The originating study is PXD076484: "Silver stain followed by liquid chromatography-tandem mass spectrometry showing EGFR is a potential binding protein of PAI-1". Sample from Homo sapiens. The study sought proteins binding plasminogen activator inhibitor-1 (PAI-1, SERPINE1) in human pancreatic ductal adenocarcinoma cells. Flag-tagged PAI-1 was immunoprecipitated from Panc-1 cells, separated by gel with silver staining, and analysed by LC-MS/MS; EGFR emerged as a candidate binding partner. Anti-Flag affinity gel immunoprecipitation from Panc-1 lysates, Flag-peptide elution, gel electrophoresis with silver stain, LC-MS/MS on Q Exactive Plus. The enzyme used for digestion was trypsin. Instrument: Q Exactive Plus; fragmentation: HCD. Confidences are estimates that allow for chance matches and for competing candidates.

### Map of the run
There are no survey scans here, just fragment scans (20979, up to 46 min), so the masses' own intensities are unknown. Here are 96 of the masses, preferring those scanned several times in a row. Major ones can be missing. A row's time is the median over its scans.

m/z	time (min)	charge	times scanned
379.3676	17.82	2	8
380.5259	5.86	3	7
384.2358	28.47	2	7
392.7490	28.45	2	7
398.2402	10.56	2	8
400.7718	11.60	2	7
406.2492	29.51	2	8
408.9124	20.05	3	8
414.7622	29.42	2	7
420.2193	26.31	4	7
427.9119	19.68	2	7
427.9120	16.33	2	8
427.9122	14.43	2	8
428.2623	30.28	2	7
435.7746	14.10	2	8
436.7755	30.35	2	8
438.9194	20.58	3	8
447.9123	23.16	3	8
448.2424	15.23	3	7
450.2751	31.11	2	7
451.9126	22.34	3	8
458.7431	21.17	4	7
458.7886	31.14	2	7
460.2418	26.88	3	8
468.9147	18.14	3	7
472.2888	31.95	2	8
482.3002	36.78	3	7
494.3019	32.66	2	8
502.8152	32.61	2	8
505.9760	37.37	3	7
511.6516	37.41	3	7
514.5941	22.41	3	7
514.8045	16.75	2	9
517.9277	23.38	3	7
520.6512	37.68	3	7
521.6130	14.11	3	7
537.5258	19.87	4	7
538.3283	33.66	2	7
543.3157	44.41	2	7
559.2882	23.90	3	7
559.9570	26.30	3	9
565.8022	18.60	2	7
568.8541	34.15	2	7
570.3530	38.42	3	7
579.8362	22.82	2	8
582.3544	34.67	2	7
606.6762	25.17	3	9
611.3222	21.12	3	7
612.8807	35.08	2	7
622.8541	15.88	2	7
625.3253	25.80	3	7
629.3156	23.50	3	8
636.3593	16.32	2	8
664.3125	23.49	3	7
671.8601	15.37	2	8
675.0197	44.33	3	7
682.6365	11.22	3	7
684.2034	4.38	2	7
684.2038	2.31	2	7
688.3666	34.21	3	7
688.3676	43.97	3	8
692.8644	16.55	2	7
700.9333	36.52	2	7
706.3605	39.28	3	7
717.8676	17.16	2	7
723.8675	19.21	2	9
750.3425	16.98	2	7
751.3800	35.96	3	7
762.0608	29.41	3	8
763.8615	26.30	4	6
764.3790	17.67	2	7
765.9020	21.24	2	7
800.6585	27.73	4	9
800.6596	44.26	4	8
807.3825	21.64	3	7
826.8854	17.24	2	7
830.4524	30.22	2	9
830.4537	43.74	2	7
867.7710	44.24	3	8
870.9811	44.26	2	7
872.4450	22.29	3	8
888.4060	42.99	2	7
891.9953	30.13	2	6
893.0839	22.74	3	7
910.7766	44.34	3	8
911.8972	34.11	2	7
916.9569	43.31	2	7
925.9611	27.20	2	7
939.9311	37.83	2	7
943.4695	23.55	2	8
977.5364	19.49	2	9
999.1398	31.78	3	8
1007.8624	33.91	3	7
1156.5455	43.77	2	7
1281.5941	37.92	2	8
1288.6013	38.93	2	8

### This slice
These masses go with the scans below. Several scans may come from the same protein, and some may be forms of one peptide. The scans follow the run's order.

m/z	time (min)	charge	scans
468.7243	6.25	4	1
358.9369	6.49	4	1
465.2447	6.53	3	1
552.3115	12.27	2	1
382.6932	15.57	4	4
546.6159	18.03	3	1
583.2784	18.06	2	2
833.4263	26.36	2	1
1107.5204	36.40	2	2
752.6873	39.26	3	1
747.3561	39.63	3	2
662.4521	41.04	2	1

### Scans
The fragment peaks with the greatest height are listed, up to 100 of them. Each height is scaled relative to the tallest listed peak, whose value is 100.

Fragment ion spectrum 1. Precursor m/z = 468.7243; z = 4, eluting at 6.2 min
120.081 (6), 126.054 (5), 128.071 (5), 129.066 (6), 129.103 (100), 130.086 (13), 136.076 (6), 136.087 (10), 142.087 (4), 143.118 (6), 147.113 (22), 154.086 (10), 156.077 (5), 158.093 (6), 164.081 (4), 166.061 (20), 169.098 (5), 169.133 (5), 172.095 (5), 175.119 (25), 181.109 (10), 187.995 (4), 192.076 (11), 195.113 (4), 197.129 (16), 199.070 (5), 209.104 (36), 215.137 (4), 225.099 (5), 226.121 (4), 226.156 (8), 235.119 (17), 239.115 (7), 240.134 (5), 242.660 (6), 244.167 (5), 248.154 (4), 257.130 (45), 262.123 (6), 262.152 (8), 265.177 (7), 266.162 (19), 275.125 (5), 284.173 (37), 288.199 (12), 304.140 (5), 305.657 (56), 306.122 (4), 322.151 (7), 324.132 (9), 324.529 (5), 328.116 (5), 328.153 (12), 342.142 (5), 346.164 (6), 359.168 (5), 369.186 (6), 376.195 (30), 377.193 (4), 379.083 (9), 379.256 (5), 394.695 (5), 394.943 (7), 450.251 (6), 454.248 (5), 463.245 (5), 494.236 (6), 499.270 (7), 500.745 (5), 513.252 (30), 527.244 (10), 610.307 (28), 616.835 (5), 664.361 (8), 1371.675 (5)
Interpretation: AHHKFSETHADPHNSR selected as M+1
Estimated probability: 0.99
Peak annotations: 120.08 imm F, 158.09 y1-NH3, 175.12 y1, 181.11 a2, 209.10 b2, 257.13 y4++, 262.15 y2, 305.66 y5++, 324.13 int. HAD, 328.15 b3-H2O, 346.16 b3, 376.20 y3, 513.25 y4, 610.31 y5

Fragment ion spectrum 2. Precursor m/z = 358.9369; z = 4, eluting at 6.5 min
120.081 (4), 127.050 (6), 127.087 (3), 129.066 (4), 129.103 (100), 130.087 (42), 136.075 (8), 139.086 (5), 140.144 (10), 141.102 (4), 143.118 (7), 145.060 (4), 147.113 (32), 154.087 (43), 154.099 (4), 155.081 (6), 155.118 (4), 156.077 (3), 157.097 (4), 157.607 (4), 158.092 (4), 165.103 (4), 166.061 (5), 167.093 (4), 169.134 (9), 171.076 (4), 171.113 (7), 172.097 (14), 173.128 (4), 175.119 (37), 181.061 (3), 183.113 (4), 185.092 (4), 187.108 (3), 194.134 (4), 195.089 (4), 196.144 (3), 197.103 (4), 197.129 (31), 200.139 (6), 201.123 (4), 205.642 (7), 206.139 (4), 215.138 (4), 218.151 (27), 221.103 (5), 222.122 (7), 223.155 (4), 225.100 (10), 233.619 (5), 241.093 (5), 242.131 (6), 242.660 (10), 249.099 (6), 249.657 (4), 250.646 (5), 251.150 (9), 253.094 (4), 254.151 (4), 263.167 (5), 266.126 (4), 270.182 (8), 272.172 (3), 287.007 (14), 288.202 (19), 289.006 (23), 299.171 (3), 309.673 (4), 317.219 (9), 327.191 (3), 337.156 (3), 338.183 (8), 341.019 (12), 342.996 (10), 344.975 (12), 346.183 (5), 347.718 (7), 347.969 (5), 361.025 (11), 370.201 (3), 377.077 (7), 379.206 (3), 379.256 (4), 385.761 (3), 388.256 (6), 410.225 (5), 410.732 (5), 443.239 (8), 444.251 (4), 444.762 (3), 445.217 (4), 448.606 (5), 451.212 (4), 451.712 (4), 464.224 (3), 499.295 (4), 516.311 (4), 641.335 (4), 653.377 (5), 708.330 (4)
Interpretation: GSNT[Dehydrated]TSHLHQAVAK
Estimated probability: 0.25
Also possible: GSNTT[Dehydrated]SHLHQAVAK - 0.25; GSNTTS[Dehydrated]HLHQAVAK - 0.20; GS[Dehydrated]NTTSHLHQAVAK - 0.15
Peak annotations (top candidate): 127.05 b2-H2O, 129.10 y1-H2O, 130.09 y1-NH3, 145.06 b2, 147.11 y1, 200.14 y2-H2O, 201.12 y2-NH3, 218.15 y2, 241.09 b3-H2O, 317.22 y3, 327.19 y6++, 388.26 y4, 516.31 y5, 653.38 y6

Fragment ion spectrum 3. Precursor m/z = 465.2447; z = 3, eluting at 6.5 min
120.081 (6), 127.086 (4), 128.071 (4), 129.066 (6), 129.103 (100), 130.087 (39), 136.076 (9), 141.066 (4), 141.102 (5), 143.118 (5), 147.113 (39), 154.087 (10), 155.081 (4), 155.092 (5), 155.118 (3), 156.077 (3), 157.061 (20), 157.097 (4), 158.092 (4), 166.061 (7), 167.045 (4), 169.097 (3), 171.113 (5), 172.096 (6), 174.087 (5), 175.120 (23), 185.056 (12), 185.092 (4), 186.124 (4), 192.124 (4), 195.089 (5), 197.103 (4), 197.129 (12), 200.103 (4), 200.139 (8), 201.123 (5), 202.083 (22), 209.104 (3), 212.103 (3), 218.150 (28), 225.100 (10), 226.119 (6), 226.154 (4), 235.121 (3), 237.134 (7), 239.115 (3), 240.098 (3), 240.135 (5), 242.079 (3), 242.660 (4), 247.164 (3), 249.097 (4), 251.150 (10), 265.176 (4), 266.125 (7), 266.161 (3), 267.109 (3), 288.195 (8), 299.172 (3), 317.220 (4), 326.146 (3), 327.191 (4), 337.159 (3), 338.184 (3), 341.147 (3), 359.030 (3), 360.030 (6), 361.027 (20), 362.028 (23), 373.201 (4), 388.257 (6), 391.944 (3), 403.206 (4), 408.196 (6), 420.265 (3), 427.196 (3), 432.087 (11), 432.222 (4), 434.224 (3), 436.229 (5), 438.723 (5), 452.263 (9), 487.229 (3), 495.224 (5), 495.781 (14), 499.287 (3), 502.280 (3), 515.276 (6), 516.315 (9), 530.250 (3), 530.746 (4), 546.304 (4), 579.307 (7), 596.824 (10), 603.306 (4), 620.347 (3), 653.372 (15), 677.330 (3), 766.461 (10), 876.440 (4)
Interpretation: SNTTSHLHQAVAK
Estimated probability: 0.99
Peak annotations: 129.10 y1-H2O, 130.09 y1-NH3, 147.11 y1, 174.09 a2, 185.06 b2-NH3, 200.14 y2-H2O, 201.12 y2-NH3, 202.08 b2, 218.15 y2, 299.17 int. QAV, 317.22 y3, 326.15 int. TSH, 327.19 y6++, 338.18 int. SHL, 388.26 y4, 427.20 int. TTSH, 436.23 int. HQAV, 452.26 y8++, 495.22 b9-NH3++, 495.78 y9++, 499.29 y5-NH3, 516.32 y5, 530.25 b10-H2O++, 530.75 b10-NH3++, 546.30 y10++, 596.82 y11++, 653.37 y6, 766.46 y7

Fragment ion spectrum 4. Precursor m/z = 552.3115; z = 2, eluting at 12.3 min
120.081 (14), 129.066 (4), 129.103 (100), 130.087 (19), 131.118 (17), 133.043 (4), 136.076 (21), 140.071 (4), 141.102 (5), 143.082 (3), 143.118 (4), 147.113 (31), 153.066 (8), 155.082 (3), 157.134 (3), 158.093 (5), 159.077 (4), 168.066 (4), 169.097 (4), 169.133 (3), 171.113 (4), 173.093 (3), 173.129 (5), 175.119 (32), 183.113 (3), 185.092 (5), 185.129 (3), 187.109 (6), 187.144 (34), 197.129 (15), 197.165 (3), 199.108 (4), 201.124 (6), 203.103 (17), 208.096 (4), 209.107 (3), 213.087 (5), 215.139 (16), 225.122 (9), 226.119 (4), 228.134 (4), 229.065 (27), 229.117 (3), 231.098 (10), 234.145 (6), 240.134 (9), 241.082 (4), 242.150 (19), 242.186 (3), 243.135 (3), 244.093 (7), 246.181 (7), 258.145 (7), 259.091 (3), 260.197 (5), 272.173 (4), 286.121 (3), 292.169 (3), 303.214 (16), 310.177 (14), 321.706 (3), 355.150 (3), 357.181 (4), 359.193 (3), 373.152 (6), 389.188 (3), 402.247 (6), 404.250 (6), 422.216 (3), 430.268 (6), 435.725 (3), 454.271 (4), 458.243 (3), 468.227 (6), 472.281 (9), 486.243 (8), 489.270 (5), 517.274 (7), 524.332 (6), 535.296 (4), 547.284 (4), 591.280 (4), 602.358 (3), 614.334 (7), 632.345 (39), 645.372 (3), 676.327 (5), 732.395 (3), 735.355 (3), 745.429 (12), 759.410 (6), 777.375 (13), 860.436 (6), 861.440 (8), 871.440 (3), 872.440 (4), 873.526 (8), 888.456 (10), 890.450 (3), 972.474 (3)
Interpretation: TEKLPMGSIK
Estimated probability: 0.99
Peak annotations: 129.10 y1-H2O, 130.09 y1-NH3, 147.11 y1, 203.10 a2, 213.09 b2-H2O, 231.10 b2, 240.13 int. GSI-H2O, 242.19 y2-H2O, 258.15 int. GSI, 260.20 y2, 286.12 int. PMG, 359.19 b3, 373.15 int. PMGS, 389.19 int. MGSI, 404.25 y4, 454.27 b4-H2O, 472.28 b4, 535.30 y5, 614.33 y6-H2O, 632.35 y6, 745.43 y7, 873.53 y8

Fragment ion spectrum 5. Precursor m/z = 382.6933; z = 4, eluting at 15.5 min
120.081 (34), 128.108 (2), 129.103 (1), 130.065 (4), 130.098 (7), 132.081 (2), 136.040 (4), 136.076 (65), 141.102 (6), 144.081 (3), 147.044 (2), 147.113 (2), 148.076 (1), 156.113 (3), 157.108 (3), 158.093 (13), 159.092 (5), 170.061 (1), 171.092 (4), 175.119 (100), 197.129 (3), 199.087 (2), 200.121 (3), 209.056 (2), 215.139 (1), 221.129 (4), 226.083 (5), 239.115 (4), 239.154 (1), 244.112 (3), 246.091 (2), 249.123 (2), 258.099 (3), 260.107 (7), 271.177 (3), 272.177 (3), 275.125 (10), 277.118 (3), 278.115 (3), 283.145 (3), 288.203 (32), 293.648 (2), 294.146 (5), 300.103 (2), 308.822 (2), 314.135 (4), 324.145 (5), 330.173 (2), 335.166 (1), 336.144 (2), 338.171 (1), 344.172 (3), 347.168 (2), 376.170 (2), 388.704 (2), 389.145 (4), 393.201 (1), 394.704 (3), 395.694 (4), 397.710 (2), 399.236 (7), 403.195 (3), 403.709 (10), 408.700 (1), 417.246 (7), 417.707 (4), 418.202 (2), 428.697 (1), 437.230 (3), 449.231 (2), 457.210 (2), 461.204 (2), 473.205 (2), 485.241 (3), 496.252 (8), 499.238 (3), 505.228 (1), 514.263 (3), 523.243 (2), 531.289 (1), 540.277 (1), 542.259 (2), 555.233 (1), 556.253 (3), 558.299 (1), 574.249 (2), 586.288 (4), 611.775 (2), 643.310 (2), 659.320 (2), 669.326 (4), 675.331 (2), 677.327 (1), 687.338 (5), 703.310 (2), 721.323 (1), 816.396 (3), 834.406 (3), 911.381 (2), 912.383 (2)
Interpretation: [Delta:H(2)C(2)]-IWHHSFYNELR
Estimated probability: 0.75
Peak annotations: 120.08 imm F, 136.08 imm Y, 157.11 y1-H2O, 158.09 y1-NH3, 159.09 imm W, 175.12 y1, 200.12 y3-H2O++, 271.18 y2-NH3, 275.13 int. HH, 278.12 int. YN, 288.20 y2, 324.15 int. WH, 335.17 b5-H2O++, 344.17 b5++, 399.24 y3-H2O, 408.70 b6-H2O++, 417.25 y3, 417.71 b6++, 461.20 int. WHH, 499.24 b7++, 514.26 y4-NH3, 531.29 y4, 611.78 b9-H2O++, 669.33 b5-H2O, 677.33 b10++, 687.34 b5, 816.40 b6-H2O, 834.41 b6

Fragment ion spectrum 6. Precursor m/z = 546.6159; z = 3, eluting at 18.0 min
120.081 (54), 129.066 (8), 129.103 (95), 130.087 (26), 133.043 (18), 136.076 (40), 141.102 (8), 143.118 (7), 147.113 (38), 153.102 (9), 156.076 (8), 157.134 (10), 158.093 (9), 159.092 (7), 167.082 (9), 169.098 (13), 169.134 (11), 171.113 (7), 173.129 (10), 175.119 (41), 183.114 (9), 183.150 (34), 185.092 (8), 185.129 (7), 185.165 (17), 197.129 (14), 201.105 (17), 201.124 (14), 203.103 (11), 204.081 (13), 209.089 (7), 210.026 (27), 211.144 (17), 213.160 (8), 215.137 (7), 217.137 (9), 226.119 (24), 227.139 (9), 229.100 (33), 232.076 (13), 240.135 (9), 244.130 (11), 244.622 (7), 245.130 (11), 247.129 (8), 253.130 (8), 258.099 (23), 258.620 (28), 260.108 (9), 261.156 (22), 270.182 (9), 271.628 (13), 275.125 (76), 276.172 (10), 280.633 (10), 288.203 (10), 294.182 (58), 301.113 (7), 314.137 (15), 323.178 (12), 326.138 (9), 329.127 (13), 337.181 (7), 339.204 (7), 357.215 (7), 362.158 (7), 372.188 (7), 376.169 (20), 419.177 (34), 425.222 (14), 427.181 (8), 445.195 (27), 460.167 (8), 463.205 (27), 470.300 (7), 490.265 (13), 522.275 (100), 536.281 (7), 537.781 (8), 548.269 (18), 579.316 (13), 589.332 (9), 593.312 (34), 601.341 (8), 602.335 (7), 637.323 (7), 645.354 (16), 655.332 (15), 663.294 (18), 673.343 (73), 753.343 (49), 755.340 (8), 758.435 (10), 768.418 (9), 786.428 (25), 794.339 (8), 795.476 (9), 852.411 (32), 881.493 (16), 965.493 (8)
Interpretation: HHSTPLIVC[Carbamidomethyl]APMFK
Estimated probability: 0.99
Peak annotations: 120.08 imm F, 129.10 y1-H2O, 130.09 y1-NH3, 133.04 imm C(cam), 147.11 y1, 247.13 a2, 253.13 y4-NH3++, 271.63 b5-H2O++, 275.13 b2, 276.17 y2-H2O, 280.63 b5++, 294.18 y2, 329.13 int. C[Carbamidomethyl]AP, 362.16 b3, 376.17 int. PMF, 425.22 y3, 445.20 b4-H2O, 460.17 int. C[Carbamidomethyl]APM, 463.21 b4, 522.28 y4, 593.31 y5, 655.33 b6-H2O, 673.34 b6, 753.34 y6, 758.44 a7, 768.42 b7-H2O, 786.43 b7, 852.41 y7, 965.49 y8
Further peaks fit a co-eluting peptide: IDKLMIEMDGTENK [z=3] - 261.16 y2, 357.22 b3, 470.30 b4, 548.27 y5, 601.34 b5, 663.29 y6, 794.34 y7

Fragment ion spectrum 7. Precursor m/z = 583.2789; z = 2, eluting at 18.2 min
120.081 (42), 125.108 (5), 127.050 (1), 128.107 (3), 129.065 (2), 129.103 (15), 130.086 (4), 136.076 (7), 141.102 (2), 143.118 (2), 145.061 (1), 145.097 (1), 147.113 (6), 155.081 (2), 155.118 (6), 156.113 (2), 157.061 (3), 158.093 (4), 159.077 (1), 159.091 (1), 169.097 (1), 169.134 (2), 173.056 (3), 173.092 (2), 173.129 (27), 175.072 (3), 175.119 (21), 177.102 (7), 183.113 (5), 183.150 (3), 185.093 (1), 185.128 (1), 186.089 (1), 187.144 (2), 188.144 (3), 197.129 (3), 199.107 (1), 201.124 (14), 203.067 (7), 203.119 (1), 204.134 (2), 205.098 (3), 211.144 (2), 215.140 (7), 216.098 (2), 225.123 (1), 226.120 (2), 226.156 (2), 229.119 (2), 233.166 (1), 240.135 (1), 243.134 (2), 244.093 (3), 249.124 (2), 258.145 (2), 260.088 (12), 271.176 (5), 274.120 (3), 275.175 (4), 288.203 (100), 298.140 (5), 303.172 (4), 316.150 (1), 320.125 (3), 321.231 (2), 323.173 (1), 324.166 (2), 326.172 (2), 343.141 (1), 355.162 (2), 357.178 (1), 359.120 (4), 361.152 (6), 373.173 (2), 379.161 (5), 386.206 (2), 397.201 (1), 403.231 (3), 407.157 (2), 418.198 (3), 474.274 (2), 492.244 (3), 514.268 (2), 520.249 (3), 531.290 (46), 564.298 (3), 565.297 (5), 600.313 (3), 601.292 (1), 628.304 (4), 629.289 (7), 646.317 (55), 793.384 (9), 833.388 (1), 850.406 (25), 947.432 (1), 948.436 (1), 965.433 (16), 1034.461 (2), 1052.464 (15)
Interpretation: LSDGDMTSALR
Estimated probability: 0.99
Peak annotations: 145.06 int. DG-CO, 158.09 y1-NH3, 159.08 int. SA, 173.06 int. DG, 173.13 a2, 175.07 int. SD-CO, 175.12 y1, 183.11 b2-H2O, 185.13 int. AL, 201.12 b2, 203.07 int. SD, 260.09 int. SDG, 271.18 y2-NH3, 288.20 y2, 298.14 b3-H2O, 316.15 b3, 320.13 int. MTS, 355.16 b4-H2O, 373.17 b4, 397.20 y7++, 793.38 y7, 833.39 y8-NH3, 850.41 y8, 947.43 y9-H2O, 948.44 y9-H2O isotope, 965.43 y9, 1034.46 y10-H2O, 1052.46 y10

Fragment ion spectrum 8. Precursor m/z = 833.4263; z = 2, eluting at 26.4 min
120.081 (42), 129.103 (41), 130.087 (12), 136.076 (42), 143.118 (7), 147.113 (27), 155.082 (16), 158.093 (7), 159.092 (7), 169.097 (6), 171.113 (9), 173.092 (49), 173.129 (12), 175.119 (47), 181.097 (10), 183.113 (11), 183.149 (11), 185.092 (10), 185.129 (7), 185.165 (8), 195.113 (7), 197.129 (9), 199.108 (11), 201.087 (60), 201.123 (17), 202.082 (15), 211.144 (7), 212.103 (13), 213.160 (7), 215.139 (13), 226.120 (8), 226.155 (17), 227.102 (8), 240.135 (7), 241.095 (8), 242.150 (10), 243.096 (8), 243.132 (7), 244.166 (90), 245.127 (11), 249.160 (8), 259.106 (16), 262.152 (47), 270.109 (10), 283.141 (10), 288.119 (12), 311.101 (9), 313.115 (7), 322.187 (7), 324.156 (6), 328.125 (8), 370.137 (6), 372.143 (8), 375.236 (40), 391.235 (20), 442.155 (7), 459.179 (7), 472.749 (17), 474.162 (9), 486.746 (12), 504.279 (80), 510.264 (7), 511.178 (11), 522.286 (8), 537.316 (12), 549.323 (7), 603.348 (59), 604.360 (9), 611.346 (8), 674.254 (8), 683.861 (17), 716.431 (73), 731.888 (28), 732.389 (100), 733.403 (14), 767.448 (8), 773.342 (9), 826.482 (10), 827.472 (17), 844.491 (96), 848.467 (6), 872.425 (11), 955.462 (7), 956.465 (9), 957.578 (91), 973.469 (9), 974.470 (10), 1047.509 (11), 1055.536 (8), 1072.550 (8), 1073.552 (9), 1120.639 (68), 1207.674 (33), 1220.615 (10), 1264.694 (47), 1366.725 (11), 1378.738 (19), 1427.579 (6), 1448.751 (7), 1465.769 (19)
Interpretation: AESNGSYLQLVEISR
Estimated probability: 0.99
Peak annotations: 136.08 imm Y, 158.09 y1-NH3, 173.09 a2, 173.13 int. IS-CO, 175.12 y1, 183.11 int. IS-H2O, 185.17 int. LV-CO, 201.09 b2, 201.12 int. IS, 202.08 int. SN, 213.16 int. LV, 215.14 int. EI-CO, 241.10 int. SNG-H2O, 242.15 int. LQ, 243.13 int. EI, 245.13 y2-NH3, 259.11 int. SNG, 262.15 y2, 270.11 b3-H2O, 288.12 b3, 375.24 y3, 442.16 b5-NH3, 504.28 y4, 603.35 y5, 716.43 y6, 826.48 y7-H2O, 827.47 y7-NH3, 844.49 y7, 957.58 y8, 1120.64 y9, 1207.67 y10, 1264.69 y11, 1378.74 y12, 1448.75 y13-NH3, 1465.77 y13

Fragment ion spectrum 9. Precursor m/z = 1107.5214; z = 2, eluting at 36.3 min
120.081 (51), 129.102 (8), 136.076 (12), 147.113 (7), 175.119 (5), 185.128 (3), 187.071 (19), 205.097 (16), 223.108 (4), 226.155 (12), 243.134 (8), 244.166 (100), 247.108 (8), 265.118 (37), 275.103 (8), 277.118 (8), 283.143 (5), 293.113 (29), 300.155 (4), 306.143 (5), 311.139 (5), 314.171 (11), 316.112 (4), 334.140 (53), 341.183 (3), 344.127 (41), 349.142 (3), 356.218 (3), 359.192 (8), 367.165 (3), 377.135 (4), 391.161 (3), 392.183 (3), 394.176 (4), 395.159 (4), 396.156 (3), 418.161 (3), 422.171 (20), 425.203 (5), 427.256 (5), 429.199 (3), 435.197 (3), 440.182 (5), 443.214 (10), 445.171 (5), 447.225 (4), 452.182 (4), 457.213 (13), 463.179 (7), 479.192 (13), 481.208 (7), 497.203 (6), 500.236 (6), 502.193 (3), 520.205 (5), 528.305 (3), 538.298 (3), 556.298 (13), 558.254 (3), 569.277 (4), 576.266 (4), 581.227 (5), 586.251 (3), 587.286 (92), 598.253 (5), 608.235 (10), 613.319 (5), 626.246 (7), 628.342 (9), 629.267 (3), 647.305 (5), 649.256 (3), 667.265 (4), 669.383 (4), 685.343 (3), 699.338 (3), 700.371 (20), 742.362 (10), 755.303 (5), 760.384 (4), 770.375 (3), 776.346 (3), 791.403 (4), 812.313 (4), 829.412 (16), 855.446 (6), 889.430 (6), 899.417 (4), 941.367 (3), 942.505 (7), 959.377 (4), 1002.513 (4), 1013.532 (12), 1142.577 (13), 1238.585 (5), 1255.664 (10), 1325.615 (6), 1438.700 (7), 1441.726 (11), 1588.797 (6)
Interpretation: EYFGEFGEIEAIELPMDPK
Estimated probability: 0.99
Peak annotations: 120.08 imm F, 129.10 y1-H2O, 136.08 imm Y, 147.11 y1, 185.13 int. AI, 187.07 int. GE, 205.10 int. FG, 226.16 y2-H2O, 243.13 int. EI, 244.17 y2, 265.12 a2, 275.10 b2-H2O, 277.12 int. EF, 283.14 int. YF-CO, 293.11 b2, 300.16 int. GEI, 311.14 int. YF, 314.17 int. IEA, 334.14 int. FGE, 341.18 y3-H2O, 344.13 int. PMD, 356.22 int. IEL, 359.19 y3, 391.16 int. GEFG, 422.17 b3-H2O, 427.26 int. IEAI, 429.20 int. GEIE, 440.18 b3, 443.21 int. EIEA, 447.23 int. FGEI, 457.21 int. LPMD, 463.18 int. EFGE, 479.19 b4-H2O, 481.21 int. FGEF, 497.20 b4, 569.28 y5-H2O, 587.29 y5, 598.25 a5, 608.24 b5-H2O, 626.25 b5, 700.37 y6, 755.30 b6-H2O, 829.41 y7, 941.37 b8-H2O, 942.51 y8, 959.38 b8, 1013.53 y9, 1142.58 y10, 1255.66 y11, 1441.73 y13, 1588.80 y14

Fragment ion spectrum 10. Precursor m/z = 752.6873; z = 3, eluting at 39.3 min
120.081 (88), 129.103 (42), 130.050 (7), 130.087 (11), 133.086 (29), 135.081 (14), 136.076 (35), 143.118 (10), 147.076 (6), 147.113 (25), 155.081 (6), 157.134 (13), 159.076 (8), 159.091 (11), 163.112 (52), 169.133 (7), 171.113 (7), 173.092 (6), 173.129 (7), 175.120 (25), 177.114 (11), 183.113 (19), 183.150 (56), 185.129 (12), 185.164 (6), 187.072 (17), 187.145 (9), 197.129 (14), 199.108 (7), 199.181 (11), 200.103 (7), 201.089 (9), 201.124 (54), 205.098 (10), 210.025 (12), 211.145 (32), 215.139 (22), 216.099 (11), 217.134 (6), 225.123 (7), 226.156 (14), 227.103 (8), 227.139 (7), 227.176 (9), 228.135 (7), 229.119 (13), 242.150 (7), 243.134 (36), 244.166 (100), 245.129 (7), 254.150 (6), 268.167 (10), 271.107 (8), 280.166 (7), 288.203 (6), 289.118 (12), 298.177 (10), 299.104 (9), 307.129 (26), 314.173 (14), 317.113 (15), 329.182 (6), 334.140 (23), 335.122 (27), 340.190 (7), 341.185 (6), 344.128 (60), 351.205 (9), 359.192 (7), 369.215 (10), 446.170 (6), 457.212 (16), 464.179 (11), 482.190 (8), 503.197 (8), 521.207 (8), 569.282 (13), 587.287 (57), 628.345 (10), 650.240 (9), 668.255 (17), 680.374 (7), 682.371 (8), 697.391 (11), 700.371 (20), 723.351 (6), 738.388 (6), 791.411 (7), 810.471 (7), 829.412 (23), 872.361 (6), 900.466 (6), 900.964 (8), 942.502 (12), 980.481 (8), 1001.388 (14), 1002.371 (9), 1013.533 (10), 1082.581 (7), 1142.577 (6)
Compared with scan 9, this peptide measures about 42.01 Da heavier. Shared peaks include scan 9's y2, y3, y5, y6, y7, y8, y9 and y10. Moved by the same mass: that scan's b2 to 335.12, b3 to 482.19, b5 to 668.26, b8 to 1001.39.
Interpretation: [Acetyl]-EYFGEFGEIEAIELPMDPK
Estimated probability: 0.85
Peak annotations: 120.08 imm F, 129.10 y1-H2O, 130.09 y1-NH3, 136.08 imm Y, 147.11 y1, 226.16 y2-H2O, 227.14 y2-NH3, 244.17 y2, 307.13 a2, 314.17 int. IEA, 317.11 b2-H2O, 334.14 int. FGE, 335.12 b2, 340.19 int. ELP, 341.19 y3-H2O, 344.13 int. PMD, 359.19 y3, 457.21 int. LPMD, 464.18 b3-H2O, 482.19 b3, 521.21 b4-H2O, 587.29 y5, 650.24 b5-H2O, 668.26 b5, 700.37 y6, 829.41 y7, 942.50 y8, 1001.39 b8, 1013.53 y9, 1142.58 y10

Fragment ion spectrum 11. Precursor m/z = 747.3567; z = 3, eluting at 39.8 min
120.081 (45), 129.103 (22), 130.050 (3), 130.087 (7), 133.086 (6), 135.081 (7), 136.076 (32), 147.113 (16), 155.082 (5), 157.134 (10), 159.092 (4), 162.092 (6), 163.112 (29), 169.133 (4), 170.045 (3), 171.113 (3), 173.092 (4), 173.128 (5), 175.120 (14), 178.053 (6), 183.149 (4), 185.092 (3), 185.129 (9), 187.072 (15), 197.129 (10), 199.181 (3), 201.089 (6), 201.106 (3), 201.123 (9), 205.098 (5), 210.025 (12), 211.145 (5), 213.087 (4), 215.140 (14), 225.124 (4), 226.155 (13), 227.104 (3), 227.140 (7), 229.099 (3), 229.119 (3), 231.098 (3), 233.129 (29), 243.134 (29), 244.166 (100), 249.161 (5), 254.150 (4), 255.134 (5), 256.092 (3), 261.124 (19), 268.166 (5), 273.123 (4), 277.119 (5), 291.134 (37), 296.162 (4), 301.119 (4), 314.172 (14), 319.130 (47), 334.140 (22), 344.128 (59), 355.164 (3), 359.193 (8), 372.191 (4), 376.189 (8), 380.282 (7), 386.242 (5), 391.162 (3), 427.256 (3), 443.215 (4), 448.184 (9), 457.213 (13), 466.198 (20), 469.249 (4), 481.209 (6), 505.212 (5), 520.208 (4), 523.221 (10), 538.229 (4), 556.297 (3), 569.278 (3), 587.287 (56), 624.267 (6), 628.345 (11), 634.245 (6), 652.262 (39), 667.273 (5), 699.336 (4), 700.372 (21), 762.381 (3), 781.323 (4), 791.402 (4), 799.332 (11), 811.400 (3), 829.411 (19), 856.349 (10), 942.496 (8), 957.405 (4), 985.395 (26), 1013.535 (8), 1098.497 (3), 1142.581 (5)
Compared with scan 9, the neutral mass is about 26.02 Da heavier. Recurring here: that scan's y2, y3, y5, y6, y7, y8, y9 and y10. Shifted by that mass: that scan's b2 to 319.13, b3 to 466.20, b4 to 523.22, b5 to 652.26, b8 to 985.40.
Interpretation: [Delta:H(2)C(2)]-EYFGEFGEIEAIELPMDPK
Estimated probability: 0.90
Peak annotations: 120.08 imm F, 129.10 y1-H2O, 130.09 y1-NH3, 136.08 imm Y, 147.11 y1, 157.13 int. AI-CO, 173.09 int. EA-CO, 183.15 int. LP-CO, 185.09 int. DP-CO, 185.13 int. AI, 187.07 int. GE, 201.09 int. EA, 201.11 int. PM-CO, 205.10 int. FG, 211.15 int. LP, 213.09 int. DP, 215.14 int. EI-CO, 225.12 int. EI-H2O, 226.16 y2-H2O, 227.14 y2-NH3, 229.10 int. PM, 243.13 int. EI, 244.17 y2, 277.12 int. EF, 291.13 a2, 296.16 int. IEA-H2O, 301.12 b2-H2O, 314.17 int. IEA, 319.13 b2, 334.14 int. FGE, 344.13 int. PMD, 359.19 y3, 391.16 int. GEFG, 427.26 int. IEAI, 443.22 int. EIEA, 448.18 b3-H2O, 457.21 int. LPMD, 466.20 b3, 481.21 int. FGEF, 505.21 b4-H2O, 523.22 b4, 569.28 y5-H2O, 587.29 y5, 624.27 a5, 652.26 b5, 700.37 y6, 781.32 b6-H2O, 799.33 b6, 811.40 y7-H2O, 829.41 y7, 856.35 b7, 942.50 y8, 957.41 a8, 985.40 b8, 1013.54 y9, 1142.58 y10

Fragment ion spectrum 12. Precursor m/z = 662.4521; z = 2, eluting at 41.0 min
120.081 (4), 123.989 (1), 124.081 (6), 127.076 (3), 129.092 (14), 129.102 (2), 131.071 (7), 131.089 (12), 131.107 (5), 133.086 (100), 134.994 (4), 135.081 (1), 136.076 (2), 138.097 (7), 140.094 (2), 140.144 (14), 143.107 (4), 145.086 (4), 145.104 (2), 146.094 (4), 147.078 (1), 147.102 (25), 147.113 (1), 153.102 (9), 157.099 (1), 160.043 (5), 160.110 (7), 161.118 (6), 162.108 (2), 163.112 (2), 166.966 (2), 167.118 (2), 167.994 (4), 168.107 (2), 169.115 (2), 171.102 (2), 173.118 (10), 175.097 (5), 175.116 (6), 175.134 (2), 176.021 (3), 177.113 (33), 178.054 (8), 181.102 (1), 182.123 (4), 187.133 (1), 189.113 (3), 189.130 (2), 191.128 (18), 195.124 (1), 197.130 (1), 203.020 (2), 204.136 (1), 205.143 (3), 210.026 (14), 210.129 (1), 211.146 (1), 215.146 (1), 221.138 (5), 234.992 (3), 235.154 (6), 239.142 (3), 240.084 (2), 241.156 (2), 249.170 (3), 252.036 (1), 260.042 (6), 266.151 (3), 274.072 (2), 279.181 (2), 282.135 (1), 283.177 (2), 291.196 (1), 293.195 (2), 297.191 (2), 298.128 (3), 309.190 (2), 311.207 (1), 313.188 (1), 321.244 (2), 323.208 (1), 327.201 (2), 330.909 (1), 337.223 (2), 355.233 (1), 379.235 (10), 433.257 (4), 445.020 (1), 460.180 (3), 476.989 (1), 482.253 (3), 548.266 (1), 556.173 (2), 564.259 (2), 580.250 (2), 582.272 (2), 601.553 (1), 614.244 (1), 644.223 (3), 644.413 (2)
Interpretation: no reliable match

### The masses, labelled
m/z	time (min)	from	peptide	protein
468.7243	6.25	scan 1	AHHKFSETHADPHNSR selected as M+1	SCD
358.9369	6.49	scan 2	GSNT[Dehydrated]TSHLHQAVAK (site uncertain)	UQCRC2
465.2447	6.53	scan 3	SNTTSHLHQAVAK	UQCRC2
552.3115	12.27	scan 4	TEKLPMGSIK	UBFD1
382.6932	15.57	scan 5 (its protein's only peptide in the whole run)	[Delta:H(2)C(2)]-IWHHSFYNELR (uncertain)	ACTA2 (or a close relative), if the peptide is right (rests on one peptide)
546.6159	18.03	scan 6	HHSTPLIVC[Carbamidomethyl]APMFK	EIF2B2
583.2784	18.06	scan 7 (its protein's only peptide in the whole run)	LSDGDMTSALR	ATRIP (rests on one peptide)
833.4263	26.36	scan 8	AESNGSYLQLVEISR	AHSG of Bos taurus, a contaminant
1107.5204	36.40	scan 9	EYFGEFGEIEAIELPMDPK	HNRNPAB
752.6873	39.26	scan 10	[Acetyl]-EYFGEFGEIEAIELPMDPK	HNRNPAB
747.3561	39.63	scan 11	[Delta:H(2)C(2)]-EYFGEFGEIEAIELPMDPK	HNRNPAB
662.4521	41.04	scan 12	unknown	-

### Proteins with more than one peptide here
- Scans 2 and 3: 2 peptides of Cytochrome b-c1 complex subunit 2, mitochondrial (UQCRC2, P22695). These scans cover residues 302-315 of its 453 residues.